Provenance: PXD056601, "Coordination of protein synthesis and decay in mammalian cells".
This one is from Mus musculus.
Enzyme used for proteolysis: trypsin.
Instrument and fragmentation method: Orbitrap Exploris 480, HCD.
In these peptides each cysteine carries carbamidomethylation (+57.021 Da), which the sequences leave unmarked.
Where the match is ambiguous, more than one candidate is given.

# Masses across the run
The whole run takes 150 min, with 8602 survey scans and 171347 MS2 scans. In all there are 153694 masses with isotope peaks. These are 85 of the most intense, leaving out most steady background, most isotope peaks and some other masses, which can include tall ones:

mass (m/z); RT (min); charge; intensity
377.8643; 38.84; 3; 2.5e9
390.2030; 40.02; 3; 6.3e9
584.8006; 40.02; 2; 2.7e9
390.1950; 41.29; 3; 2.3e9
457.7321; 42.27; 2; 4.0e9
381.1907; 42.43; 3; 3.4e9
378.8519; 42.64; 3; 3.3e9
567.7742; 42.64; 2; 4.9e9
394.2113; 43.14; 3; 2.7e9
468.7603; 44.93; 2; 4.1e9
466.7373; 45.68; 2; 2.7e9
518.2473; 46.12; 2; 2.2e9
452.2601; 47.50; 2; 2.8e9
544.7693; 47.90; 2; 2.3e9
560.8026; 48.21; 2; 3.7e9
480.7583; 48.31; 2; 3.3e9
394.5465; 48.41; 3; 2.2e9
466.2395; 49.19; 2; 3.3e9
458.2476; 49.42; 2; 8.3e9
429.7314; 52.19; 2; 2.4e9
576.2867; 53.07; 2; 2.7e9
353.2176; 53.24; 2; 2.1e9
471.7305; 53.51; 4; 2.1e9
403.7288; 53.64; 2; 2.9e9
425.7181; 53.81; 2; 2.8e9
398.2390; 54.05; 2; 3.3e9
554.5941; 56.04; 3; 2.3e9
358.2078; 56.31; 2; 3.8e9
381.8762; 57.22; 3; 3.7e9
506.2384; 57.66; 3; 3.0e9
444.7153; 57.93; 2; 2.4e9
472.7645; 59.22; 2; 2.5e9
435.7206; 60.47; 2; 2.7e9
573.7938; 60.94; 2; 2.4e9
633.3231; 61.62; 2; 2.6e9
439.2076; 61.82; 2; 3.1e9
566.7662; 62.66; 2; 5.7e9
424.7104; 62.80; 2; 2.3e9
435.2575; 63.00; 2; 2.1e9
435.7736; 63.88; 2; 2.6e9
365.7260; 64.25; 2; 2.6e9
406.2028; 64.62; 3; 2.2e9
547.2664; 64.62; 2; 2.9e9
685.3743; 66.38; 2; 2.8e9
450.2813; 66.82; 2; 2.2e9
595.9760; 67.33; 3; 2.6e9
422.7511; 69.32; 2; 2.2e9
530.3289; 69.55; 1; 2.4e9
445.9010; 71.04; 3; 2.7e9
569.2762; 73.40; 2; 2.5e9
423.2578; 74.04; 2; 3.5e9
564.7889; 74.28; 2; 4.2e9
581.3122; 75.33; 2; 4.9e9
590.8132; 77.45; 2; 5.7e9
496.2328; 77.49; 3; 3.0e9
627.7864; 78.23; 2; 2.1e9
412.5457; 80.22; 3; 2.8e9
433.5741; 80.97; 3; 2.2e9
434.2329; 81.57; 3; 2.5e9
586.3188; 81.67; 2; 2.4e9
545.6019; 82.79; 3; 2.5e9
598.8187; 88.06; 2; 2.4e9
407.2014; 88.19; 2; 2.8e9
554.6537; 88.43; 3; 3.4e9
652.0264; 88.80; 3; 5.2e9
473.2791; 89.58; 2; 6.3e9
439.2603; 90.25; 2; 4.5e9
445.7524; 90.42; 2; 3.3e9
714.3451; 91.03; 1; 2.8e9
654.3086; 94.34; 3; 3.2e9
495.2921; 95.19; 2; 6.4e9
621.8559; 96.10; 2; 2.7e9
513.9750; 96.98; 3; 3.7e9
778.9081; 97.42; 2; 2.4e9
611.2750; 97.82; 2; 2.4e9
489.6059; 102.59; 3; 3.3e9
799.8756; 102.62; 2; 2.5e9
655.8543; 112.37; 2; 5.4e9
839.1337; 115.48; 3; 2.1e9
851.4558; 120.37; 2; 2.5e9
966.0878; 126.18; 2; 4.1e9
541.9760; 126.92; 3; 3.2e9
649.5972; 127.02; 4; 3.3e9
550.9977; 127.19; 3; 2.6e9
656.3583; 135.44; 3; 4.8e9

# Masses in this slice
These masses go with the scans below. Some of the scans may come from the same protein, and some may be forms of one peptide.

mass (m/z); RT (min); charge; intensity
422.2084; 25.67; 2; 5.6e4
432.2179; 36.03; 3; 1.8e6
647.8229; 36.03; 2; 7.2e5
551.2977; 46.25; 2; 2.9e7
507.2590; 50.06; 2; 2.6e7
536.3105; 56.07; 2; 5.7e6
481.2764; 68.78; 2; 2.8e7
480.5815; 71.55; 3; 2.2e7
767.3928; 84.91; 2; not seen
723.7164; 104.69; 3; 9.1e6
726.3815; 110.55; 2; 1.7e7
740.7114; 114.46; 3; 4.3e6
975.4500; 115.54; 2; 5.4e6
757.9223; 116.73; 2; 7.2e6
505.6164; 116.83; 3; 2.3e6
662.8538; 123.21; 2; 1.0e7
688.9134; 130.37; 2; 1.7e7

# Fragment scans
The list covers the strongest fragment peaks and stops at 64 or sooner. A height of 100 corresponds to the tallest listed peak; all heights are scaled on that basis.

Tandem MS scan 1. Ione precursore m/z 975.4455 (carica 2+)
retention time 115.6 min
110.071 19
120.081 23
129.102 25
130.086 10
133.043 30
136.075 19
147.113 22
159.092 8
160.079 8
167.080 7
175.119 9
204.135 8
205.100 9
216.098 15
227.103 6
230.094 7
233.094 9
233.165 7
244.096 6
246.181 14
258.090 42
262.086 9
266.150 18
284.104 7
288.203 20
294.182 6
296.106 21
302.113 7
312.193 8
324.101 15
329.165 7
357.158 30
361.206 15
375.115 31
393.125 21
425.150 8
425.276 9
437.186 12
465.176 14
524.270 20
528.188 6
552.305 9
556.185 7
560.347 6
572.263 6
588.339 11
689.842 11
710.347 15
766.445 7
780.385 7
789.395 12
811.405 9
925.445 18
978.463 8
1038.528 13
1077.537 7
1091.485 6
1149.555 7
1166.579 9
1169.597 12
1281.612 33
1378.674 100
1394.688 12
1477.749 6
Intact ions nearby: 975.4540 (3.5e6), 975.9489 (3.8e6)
Leading candidate: MTCYIDQLNTWYDVK [0.99]
From: WASH complex subunit 5 (Washc5, Q8C2E7)
Fragment assignments:
129.102 y1-H2O
130.086 y1-NH3
133.043 C(cam) immonium
136.075 Y immonium
147.113 y1
159.092 W immonium
205.100 a2
233.094 b2
246.181 y2
361.206 y3
375.115 b3-H2O
393.125 b3
425.150 int TCY
437.186 int CYI
465.176 int WYD
524.270 y4
556.185 b4
710.347 y5
811.405 y6
925.445 y7
1038.528 y8
1149.555 y9-NH3
1166.579 y9
1281.612 y10
1394.688 y11

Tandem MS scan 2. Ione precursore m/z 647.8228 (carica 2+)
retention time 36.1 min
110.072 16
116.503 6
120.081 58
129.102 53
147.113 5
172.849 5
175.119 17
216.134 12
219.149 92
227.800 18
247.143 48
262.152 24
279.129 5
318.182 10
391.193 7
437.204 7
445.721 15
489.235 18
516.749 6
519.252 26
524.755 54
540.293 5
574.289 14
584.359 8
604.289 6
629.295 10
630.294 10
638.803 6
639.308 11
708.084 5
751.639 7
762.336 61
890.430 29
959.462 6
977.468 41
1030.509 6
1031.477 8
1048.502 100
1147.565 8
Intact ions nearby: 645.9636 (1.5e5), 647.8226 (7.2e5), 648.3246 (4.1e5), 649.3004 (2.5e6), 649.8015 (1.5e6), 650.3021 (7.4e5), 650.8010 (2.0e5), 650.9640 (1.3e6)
Leading candidate: FVASKNEQESR [0.99]
From: RalBP1-associated Eps domain-containing protein 1 (Reps1, O54916)
Fragment assignments:
120.081 F immonium
175.119 y1
216.134 int SK
219.149 a2
247.143 b2
262.152 y2
318.182 b3
391.193 y3
437.204 y7-NH3^2
445.721 y7^2
489.235 y8^2
519.252 y4
524.755 y9^2
574.289 y10^2
639.308 prec-NH3^2
762.336 y6
890.430 y7
959.462 y8-H2O
977.468 y8
1031.477 y9-NH3
1048.502 y9
1147.565 y10

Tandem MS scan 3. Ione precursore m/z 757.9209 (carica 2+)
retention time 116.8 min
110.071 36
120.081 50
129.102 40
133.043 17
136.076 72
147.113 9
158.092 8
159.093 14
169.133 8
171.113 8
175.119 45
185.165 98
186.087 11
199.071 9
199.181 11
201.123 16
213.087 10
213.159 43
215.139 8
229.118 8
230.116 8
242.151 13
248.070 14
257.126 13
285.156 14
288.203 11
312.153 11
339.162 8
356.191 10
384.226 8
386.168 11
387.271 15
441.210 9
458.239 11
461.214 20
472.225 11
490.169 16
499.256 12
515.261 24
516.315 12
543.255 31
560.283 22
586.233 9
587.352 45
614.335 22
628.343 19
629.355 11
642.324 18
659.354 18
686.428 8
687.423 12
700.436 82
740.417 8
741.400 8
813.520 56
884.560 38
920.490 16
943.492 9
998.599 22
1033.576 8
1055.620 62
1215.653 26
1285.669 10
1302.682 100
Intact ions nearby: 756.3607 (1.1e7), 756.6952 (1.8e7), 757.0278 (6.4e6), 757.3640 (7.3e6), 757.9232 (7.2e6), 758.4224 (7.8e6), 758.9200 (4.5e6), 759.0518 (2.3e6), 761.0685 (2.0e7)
Leading candidate: IVSCGNAIIAEVLR [0.99]
From: WASH complex subunit 5 (Washc5, Q8C2E7)
Fragment assignments:
133.043 C(cam) immonium
158.092 y1-NH3
175.119 y1
185.165 a2
186.087 int NA
201.123 int EV-CO
213.159 b2
229.118 int EV
248.070 int SC
288.203 y2
356.191 int GNAI
387.271 y3
516.315 y4
587.352 y5
700.436 y6
813.520 y7
884.560 y8
998.599 y9
1055.620 y10
1215.653 y11
1302.682 y12

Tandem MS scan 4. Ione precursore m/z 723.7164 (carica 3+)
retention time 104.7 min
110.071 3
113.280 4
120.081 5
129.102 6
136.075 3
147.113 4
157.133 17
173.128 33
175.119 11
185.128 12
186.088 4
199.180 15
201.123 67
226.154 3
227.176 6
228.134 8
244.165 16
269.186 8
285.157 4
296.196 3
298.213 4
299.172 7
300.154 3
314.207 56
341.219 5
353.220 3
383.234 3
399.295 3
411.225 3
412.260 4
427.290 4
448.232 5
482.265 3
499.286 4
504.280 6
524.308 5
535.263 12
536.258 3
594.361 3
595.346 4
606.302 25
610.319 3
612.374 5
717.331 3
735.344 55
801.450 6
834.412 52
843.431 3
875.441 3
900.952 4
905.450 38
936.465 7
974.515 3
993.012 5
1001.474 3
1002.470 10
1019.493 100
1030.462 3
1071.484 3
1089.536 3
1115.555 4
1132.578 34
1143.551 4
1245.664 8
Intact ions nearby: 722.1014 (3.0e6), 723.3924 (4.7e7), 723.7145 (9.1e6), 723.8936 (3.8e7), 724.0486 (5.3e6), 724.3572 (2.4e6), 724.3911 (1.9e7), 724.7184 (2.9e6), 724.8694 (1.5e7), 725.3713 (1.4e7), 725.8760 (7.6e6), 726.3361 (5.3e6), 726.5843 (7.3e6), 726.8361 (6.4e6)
Leading candidate: ALLADIEAHYRDPSLPYPK [0.90]
From: WASH complex subunit 5 (Washc5, Q8C2E7)
Fragment assignments:
110.071 H immonium
129.102 y1-H2O
136.075 Y immonium
147.113 y1
157.133 a2
185.128 b2
226.154 y2-H2O
244.165 y2
298.213 b3
504.280 y4
801.450 y7
843.431 y14^2
900.952 y15^2
936.465 y16^2
993.012 y17^2
Apparently also in the isolation window: SLLINAVEASCIR/2 at m/z 723.39, with y1 175.119, b2 201.123, b3 314.207, b4 427.290, y3 448.232, y4 535.263, y5 606.302, b6 612.374, y6 735.344, y7 834.412, y8 905.450, y9 1019.493, y10 1132.578, y11 1245.664

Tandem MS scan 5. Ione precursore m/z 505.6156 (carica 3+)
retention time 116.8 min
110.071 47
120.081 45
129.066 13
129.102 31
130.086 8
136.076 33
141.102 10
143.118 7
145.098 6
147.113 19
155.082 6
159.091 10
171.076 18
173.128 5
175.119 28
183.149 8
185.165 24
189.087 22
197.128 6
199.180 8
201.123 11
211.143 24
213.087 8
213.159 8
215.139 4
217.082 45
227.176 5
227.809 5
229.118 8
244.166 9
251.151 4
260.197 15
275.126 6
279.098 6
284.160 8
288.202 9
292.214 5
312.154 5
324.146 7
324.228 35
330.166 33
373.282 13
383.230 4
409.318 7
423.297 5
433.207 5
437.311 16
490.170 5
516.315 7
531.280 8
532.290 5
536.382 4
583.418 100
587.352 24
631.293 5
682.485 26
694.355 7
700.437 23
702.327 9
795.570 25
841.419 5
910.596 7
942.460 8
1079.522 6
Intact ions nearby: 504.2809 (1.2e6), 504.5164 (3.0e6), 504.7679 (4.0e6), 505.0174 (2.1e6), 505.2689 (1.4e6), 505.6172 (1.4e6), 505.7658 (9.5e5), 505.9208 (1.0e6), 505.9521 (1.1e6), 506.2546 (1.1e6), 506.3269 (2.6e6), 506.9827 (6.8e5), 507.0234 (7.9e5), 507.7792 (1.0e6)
Same neutral mass as scan 3, at another charge and at about the same time. Recurring here: scan 3's b2, y1, y2, y4, y5 and y6.
Leading candidate: IVSCGNAIIAEVLR [0.90]
From: WASH complex subunit 5 (Washc5, Q8C2E7)
Fragment assignments:
175.119 y1
185.165 a2
213.159 b2
288.202 y2
516.315 y4
587.352 y5
631.293 b6
700.437 y6
702.327 b7
Apparently also in the isolation window: TDLVPLLLK/2 at m/z 506.33, with y1 147.113, b2 217.082, y2 260.197, b3 330.166, y3 373.282, y5 583.418, y6 682.485, y7 795.570, y8 910.596

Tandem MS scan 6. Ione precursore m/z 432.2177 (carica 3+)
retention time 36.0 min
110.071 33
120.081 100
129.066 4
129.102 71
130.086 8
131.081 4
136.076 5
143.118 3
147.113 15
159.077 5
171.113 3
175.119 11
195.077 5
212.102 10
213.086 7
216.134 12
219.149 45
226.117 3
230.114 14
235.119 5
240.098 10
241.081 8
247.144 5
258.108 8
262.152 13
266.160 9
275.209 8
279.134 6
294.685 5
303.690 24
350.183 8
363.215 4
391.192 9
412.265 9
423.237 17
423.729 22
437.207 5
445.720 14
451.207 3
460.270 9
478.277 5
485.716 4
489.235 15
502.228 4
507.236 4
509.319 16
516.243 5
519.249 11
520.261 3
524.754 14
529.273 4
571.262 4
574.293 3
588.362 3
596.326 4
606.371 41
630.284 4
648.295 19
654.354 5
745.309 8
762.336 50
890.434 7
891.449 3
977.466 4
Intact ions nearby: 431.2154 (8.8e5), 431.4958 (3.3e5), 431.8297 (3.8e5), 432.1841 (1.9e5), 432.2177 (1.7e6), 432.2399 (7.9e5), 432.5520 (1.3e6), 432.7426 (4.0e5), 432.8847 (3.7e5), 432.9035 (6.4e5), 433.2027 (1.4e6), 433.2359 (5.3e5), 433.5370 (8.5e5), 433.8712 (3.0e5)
The same neutral mass as scan 2, in a different charge state and at about the same time. Recurring here: scan 2's y4, y6, y7, y7^2, y8, y8^2, y9^2 and y10^2.
Leading candidate: FVASKNEQESR [0.99]
From: RalBP1-associated Eps domain-containing protein 1 (Reps1, O54916)
Fragment assignments:
120.081 F immonium
131.081 int AS-CO
143.118 int VA-CO
159.077 int AS
171.113 int VA
175.119 y1
216.134 int SK
219.149 a2
230.114 int EQ-CO
240.098 int EQ-H2O
247.144 b2
258.108 int EQ
262.152 y2
391.192 y3
437.207 y7-NH3^2
445.720 y7^2
489.235 y8^2
502.228 y4-NH3
516.243 y9-NH3^2
519.249 y4
524.754 y9^2
574.293 y10^2
630.284 y5-H2O
648.295 y5
745.309 y6-NH3
762.336 y6
890.434 y7
977.466 y8

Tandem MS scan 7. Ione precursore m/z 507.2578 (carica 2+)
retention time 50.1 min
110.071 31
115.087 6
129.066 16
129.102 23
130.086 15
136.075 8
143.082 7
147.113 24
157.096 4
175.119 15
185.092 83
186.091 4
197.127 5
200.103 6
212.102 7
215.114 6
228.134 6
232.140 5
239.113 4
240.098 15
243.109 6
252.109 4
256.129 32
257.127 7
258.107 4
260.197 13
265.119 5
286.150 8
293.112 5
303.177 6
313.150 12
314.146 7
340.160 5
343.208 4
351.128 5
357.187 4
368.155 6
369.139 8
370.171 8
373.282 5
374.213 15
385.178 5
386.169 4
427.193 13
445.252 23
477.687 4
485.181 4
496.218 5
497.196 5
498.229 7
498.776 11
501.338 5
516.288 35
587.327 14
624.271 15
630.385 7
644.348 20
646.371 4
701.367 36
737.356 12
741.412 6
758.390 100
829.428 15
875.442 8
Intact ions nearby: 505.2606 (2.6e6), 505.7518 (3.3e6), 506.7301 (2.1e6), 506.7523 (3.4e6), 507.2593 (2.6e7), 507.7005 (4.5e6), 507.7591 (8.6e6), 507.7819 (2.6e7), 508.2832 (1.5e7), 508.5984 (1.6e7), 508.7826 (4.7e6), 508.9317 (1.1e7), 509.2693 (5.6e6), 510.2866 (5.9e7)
Leading candidate: [Acetyl]-AAAGGGAAAAAGR [0.99]
From: Ras-related protein Rab-21 (Rab21, P35282)
Fragment assignments:
115.087 int AA-CO
129.066 int AG
143.082 int AA
157.096 a2
175.119 y1
185.092 b2
200.103 int AAG
215.114 y2-NH3
228.134 a3
232.140 y2
243.109 int AGGG
256.129 b3
286.150 y3-NH3
303.177 y3
313.150 b4
357.187 y4-NH3
370.171 b5
374.213 y4
427.193 b6
445.252 y5
498.229 b7
516.288 y6
587.327 y7
644.348 y8
701.367 y9
758.390 y10
829.428 y11

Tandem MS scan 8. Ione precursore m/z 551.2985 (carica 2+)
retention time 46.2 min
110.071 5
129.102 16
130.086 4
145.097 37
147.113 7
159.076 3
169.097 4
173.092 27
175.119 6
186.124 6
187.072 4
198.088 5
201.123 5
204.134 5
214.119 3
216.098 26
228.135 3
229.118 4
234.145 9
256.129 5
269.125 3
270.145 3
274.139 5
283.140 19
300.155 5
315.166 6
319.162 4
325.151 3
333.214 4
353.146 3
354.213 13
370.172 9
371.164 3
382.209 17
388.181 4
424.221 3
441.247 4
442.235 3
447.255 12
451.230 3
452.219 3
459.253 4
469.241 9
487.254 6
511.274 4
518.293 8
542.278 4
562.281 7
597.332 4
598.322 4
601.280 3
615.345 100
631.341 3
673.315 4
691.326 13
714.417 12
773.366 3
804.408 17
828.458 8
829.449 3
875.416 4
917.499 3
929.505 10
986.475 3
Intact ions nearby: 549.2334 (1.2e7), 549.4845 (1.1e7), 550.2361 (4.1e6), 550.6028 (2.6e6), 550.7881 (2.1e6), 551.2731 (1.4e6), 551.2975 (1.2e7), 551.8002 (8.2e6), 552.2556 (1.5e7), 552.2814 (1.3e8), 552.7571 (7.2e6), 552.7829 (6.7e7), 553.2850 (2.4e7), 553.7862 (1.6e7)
Leading candidate: TATNVPANVSK [0.99]
From: RalBP1-associated Eps domain-containing protein 1 (Reps1, O54916)
Fragment assignments:
129.102 y1-H2O
130.086 y1-NH3
145.097 a2
147.113 y1
169.097 int PA
173.092 b2
186.124 int NV-CO
198.088 int TN-H2O
214.119 int NV
216.098 int TN
234.145 y2
256.129 b3-H2O
274.139 b3
283.140 int PAN
315.166 int TNV
333.214 y3
370.172 b4-H2O
382.209 int NVPA
388.181 b4
447.255 y4
459.253 a5
469.241 b5-H2O
487.254 b5
518.293 y5
597.332 y6-H2O
598.322 y6-NH3
615.345 y6
714.417 y7
828.458 y8
929.505 y9

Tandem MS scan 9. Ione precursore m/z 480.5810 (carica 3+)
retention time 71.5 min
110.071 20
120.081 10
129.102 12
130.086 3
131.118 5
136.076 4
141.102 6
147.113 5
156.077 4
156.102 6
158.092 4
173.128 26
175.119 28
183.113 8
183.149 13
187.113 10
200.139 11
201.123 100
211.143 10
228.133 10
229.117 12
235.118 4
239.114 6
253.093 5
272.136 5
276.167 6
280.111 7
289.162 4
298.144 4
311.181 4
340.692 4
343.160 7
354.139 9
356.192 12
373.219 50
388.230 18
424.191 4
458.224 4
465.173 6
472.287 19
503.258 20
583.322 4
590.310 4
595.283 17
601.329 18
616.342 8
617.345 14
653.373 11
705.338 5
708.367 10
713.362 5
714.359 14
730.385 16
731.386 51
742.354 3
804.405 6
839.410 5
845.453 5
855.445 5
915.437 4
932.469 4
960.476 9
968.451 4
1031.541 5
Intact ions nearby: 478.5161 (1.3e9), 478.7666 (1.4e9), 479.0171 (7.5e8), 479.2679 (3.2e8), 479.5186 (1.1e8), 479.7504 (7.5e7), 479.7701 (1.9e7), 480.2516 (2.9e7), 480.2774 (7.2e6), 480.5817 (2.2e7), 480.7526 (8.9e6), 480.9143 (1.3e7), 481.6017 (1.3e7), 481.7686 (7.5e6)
Leading candidate: LQTHDIMEVPTR [0.99]
From: WASH complex subunit 5 (Washc5, Q8C2E7)
Fragment assignments:
110.071 H immonium
158.092 y1-NH3
175.119 y1
187.113 y3^2
228.133 y4-NH3^2
276.167 y2
298.144 b5^2
354.139 int THD
356.192 y3-NH3
373.219 y3
472.287 y4
583.322 y5-H2O
595.283 b5
601.329 y5
708.367 b6
714.359 y6-H2O
839.410 b7
845.453 y7
960.476 y8
968.451 b8
Apparently also in the isolation window: SLPLVQVDEKGEK/3 at m/z 481.27, with y1 147.113, b2 201.123, y5 590.310, y6 705.338, y7 804.405, y8 932.469, y9 1031.541

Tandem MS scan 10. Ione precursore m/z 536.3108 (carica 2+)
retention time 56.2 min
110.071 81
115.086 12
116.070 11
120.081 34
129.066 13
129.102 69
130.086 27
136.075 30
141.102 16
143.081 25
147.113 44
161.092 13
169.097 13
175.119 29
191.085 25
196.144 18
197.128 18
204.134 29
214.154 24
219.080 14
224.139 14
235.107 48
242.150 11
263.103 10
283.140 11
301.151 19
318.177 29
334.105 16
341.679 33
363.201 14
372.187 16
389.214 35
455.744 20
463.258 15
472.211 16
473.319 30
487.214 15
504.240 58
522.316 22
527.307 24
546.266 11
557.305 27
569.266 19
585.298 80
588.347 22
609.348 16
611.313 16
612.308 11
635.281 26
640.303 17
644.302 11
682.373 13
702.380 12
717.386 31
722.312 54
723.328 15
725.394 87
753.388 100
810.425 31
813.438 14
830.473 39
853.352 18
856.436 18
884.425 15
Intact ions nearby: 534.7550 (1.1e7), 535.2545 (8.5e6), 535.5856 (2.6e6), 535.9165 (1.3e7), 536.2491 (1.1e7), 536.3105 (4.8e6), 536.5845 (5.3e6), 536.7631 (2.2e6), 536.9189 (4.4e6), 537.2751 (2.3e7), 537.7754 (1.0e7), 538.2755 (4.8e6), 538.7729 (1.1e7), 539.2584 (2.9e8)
Leading candidate: QLLEDGIRK [0.99]
From: WASH complex subunit 5 (Washc5, Q8C2E7)
Fragment assignments:
129.102 y1-H2O
130.086 y1-NH3
147.113 y1
214.154 a2
224.139 b2-H2O
242.150 b2
463.258 b8^2
473.319 y4
527.307 prec-H2O^2
588.347 y5
717.386 y6
813.438 y7-NH3
830.473 y7
Apparently also in the isolation window: LGREEPAMSMDANGK/3 at m/z 535.92, with y2 204.134, y3 318.177, y4 389.214, y5 504.240, b5 585.298, y6 635.281, y7 722.312, b7 753.388, y8 853.352, b8 884.425

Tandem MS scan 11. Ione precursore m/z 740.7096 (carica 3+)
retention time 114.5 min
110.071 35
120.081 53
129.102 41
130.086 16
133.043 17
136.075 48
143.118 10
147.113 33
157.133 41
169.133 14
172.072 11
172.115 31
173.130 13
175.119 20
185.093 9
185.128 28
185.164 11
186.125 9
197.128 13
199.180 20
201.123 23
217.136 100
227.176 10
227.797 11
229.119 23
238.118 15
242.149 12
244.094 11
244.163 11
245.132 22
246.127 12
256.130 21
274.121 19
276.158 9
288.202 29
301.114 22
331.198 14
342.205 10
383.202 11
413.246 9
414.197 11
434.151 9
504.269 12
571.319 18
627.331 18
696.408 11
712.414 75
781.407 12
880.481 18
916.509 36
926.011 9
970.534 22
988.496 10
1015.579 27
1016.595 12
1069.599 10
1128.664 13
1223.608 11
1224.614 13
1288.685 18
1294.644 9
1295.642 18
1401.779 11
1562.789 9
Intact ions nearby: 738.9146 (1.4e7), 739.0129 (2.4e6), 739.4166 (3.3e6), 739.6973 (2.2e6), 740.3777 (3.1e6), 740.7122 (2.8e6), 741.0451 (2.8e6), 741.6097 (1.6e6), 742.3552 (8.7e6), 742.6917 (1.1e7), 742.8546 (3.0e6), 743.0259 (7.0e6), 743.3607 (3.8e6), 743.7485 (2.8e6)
Leading candidate: MLGN[Deamidated]EICLCIVGNKIDLEK [0.75] / MLGNEICLCIVGNKIDLEK picked at isotope +1 [0.15]
From: Ras-related protein Rab-21 (Rab21, P35282)
Fragment assignments (first sequence):
129.102 y1-H2O
130.086 y1-NH3
133.043 C(cam) immonium
147.113 y1
217.136 a2
245.132 b2
276.158 y2
342.205 int IDL
434.151 int CLC
504.269 y4
781.407 y13^2
916.509 y8
988.496 y17^2
1015.579 y9
1128.664 y10
1288.685 y11
1401.779 y12

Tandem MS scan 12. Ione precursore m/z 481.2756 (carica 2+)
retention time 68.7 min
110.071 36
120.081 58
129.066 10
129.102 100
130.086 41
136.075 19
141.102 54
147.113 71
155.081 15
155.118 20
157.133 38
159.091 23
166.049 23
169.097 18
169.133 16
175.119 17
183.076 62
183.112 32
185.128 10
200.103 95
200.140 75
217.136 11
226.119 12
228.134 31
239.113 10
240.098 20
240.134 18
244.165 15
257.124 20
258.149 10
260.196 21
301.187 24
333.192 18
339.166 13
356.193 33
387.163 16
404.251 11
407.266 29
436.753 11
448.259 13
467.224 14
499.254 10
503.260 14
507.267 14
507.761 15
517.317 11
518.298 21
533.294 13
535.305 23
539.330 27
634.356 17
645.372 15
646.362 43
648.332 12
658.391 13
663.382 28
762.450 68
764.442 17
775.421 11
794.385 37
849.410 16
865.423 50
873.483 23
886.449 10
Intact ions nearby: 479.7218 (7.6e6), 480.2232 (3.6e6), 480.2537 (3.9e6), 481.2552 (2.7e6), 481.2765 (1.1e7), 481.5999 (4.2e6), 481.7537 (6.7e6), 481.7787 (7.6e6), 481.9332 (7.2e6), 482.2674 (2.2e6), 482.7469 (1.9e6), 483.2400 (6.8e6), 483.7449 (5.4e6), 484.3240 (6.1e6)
Leading candidate: AQVQQFLK [0.99]
From: WASH complex subunit 5 (Washc5, Q8C2E7)
Fragment assignments:
120.081 F immonium
129.102 y1-H2O
130.086 y1-NH3
147.113 y1
183.076 b2-NH3
200.103 b2
260.196 y2
356.193 int QVQ
407.266 y3
503.260 int VQQF
518.298 y4-NH3
646.362 y5-NH3
663.382 y5
762.450 y6
873.483 y7-NH3

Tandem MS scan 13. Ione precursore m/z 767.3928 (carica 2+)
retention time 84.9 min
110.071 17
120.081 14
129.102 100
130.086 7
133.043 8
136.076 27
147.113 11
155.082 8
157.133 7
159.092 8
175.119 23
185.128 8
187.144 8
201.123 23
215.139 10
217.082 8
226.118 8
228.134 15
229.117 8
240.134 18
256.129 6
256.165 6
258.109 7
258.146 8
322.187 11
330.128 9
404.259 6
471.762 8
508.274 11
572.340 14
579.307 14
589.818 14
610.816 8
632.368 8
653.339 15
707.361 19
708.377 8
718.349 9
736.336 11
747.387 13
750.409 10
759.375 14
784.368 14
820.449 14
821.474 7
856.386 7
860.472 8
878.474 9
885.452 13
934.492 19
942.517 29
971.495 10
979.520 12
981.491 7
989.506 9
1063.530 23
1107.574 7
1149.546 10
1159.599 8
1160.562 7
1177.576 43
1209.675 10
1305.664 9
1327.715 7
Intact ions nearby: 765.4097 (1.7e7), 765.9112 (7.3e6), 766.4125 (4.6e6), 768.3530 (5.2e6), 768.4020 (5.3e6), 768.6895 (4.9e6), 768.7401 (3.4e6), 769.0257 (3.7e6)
Leading candidate: VEKNENLQAWFR [0.99]
From: WASH complex subunit 5 (Washc5, Q8C2E7)
Fragment assignments:
120.081 F immonium
159.092 W immonium
175.119 y1
201.123 a2
229.117 b2
322.187 y2
508.274 y3
579.307 y4
653.339 y10^2
707.361 y5
820.449 y6
934.492 y7
1063.530 y8
1160.562 y9-NH3
1177.576 y9
1305.664 y10
Apparently also in the isolation window: FKDDVMPGTYCEIDLDKEK/3 at m/z 768.35, with y1 147.113, b6 736.336, y6 747.387, y7 860.472, y9 1149.546

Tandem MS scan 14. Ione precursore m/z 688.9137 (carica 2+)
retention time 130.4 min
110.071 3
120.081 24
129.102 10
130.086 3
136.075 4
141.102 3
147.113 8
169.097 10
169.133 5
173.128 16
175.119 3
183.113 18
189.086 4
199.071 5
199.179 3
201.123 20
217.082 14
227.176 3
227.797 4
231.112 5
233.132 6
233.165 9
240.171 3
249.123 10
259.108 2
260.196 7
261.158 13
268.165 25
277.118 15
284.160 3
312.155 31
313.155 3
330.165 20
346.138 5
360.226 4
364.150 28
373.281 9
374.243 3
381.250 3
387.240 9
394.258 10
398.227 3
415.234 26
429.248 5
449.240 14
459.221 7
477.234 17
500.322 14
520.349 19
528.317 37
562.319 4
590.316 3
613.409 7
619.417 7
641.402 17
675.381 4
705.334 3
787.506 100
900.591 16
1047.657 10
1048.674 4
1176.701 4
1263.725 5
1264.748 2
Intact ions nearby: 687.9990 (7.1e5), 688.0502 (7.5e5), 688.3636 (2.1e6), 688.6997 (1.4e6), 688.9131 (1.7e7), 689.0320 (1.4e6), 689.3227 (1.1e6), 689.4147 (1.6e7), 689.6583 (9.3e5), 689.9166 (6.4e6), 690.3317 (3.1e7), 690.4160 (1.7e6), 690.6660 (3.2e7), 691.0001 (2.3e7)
Leading candidate: LSEFIPAVFLLK [0.99]
From: WASH complex subunit 5 (Washc5, Q8C2E7)
Fragment assignments:
120.081 F immonium
129.102 y1-H2O
130.086 y1-NH3
141.102 int PA-CO
147.113 y1
169.097 int PA
173.128 a2
183.113 b2-H2O
189.086 int SE-CO
199.071 int SE-H2O
199.179 int LL-CO
201.123 b2
217.082 int SE
227.176 int LL
233.165 int FI-CO
249.123 int EF-CO
259.108 int EF-H2O
260.196 y2
261.158 int FI
268.165 int PAV
277.118 int EF
312.155 b3-H2O
330.165 b3
346.138 int SEF-H2O
360.226 int VFL
364.150 int SEF
373.281 y3
374.243 int FLL
381.250 int IPAV
394.258 y7^2
415.234 int PAVF
429.248 int FIPA
449.240 a4
459.221 b4-H2O
477.234 b4
520.349 y4
528.317 int PAVFL
562.319 a5
590.316 b5
619.417 y5
641.402 int PAVFLL
787.506 y7
900.591 y8
1047.657 y9
1176.701 y10
1263.725 y11

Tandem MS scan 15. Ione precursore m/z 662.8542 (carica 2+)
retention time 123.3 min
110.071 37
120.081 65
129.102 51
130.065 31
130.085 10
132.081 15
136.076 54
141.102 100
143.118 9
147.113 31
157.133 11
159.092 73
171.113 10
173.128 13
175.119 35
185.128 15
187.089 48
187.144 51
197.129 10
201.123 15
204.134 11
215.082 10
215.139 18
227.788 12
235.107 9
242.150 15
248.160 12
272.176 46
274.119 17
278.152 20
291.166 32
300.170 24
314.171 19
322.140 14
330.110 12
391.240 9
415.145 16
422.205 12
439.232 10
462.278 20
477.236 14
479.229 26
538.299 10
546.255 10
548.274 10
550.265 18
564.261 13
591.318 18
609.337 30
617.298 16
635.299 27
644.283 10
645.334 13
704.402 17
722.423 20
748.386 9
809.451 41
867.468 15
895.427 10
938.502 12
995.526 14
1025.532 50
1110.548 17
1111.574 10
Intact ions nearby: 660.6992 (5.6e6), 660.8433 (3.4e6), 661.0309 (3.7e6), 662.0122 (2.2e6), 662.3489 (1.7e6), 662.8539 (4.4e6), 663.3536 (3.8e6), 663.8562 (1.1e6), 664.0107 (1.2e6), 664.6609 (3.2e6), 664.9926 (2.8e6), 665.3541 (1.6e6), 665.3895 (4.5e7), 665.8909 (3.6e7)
Leading candidate: IWSAYLEAIMK [0.99]
From: WASH complex subunit 5 (Washc5, Q8C2E7)
Fragment assignments:
129.102 y1-H2O
130.085 y1-NH3
136.076 Y immonium
147.113 y1
159.092 W immonium
272.176 a2
278.152 y2
300.170 b2
314.171 int LEA
322.140 int SAY
391.240 y3
462.278 y4
477.236 int AYLE
591.318 y5
704.402 y6
867.468 y7
938.502 y8
1025.532 y9

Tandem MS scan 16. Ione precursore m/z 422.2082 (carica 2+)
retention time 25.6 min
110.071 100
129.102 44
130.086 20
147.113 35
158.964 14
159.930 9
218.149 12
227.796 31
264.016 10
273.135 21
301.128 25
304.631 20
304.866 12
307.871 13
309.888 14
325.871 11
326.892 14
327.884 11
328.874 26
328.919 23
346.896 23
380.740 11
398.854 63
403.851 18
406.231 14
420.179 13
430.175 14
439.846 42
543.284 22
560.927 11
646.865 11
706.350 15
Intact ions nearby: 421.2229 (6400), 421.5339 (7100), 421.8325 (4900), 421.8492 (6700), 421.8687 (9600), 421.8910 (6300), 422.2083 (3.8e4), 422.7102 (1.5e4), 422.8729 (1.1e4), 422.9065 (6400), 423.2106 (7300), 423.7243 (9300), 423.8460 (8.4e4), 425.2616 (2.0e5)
Leading candidate: HYHTSAK [0.99]
From: Ras-related protein Rab-21 (Rab21, P35282)
Fragment assignments:
110.071 H immonium
129.102 y1-H2O
130.086 y1-NH3
147.113 y1
218.149 y2
273.135 a2
301.128 b2
304.631 b5-H2O^2
406.231 y4
420.179 b3-H2O
543.284 y5
706.350 y6

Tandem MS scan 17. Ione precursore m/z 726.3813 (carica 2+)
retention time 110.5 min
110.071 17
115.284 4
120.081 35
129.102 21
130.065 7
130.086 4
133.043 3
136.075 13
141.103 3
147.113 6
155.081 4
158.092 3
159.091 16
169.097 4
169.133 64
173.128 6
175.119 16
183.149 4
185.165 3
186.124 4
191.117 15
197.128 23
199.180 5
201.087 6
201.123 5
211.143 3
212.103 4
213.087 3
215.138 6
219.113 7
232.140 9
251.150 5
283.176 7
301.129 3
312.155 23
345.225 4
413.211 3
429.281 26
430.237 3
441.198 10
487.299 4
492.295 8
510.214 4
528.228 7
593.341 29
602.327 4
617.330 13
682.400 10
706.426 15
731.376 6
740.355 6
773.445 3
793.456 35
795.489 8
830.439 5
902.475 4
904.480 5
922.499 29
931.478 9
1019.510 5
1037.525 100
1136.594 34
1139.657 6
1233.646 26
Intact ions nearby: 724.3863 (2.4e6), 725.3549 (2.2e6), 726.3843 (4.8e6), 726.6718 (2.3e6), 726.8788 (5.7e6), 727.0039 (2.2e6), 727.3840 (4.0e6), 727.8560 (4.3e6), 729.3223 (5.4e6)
Leading candidate: FAPVDESITFIGR [0.99]
From: WASH complex subunit 5 (Washc5, Q8C2E7)
Fragment assignments:
120.081 F immonium
141.103 int AP-CO
158.092 y1-NH3
169.097 int AP
169.133 int PV-CO
173.128 int SI-CO
175.119 y1
191.117 a2
197.128 int PV
201.123 int SI
215.138 int IT
219.113 b2
232.140 y2
312.155 int PVD
345.225 y3
441.198 int PVDE
492.295 y4
528.228 int PVDES
593.341 y5
617.330 y11^2
706.426 y6
793.456 y7
904.480 y8-H2O
922.499 y8
1019.510 y9-H2O
1037.525 y9
1136.594 y10
1233.646 y11

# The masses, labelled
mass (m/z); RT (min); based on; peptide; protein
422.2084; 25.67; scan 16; HYHTSAK; Rab21
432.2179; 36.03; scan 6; FVASKNEQESR; Reps1
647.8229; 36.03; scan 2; FVASKNEQESR; Reps1
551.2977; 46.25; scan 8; TATNVPANVSK; Reps1
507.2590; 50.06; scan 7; [Acetyl]-AAAGGGAAAAAGR; Rab21
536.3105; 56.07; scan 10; QLLEDGIRK; Washc5
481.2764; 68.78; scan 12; AQVQQFLK; Washc5
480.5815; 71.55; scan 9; LQTHDIMEVPTR; Washc5
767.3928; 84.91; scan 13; VEKNENLQAWFR; Washc5
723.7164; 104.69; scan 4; ALLADIEAHYRDPSLPYPK; Washc5
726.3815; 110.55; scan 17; FAPVDESITFIGR; Washc5
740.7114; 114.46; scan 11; MLGN[Deamidated]EICLCIVGNKIDLEK (uncertain); Rab21
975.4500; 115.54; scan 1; MTCYIDQLNTWYDVK; Washc5
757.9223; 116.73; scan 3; IVSCGNAIIAEVLR; Washc5
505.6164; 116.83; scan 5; IVSCGNAIIAEVLR; Washc5
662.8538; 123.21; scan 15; IWSAYLEAIMK; Washc5
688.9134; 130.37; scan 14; LSEFIPAVFLLK; Washc5

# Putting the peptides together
- Scans 1, 3, 4, 5, 9, 10, 12, 13, 14, 15 and 17: 10 peptides of WASH complex subunit 5 (Washc5, Q8C2E7). These scans cover residues 18-43, 339-346, 466-477, 644-655, 704-712, 811-823, 836-850, 940-950 and 986-1004 of its 1159 residues.
- Scans 2, 6 and 8: 2 peptides of RalBP1-associated Eps domain-containing protein 1 (Reps1, O54916). These scans cover residues 101-111 and 680-690 of its 795 residues.
- Scans 7, 11 and 16: 3 peptides of Ras-related protein Rab-21 (Rab21, P35282). These scans cover residues 2-14, 118-136 and 156-162 of its 222 residues.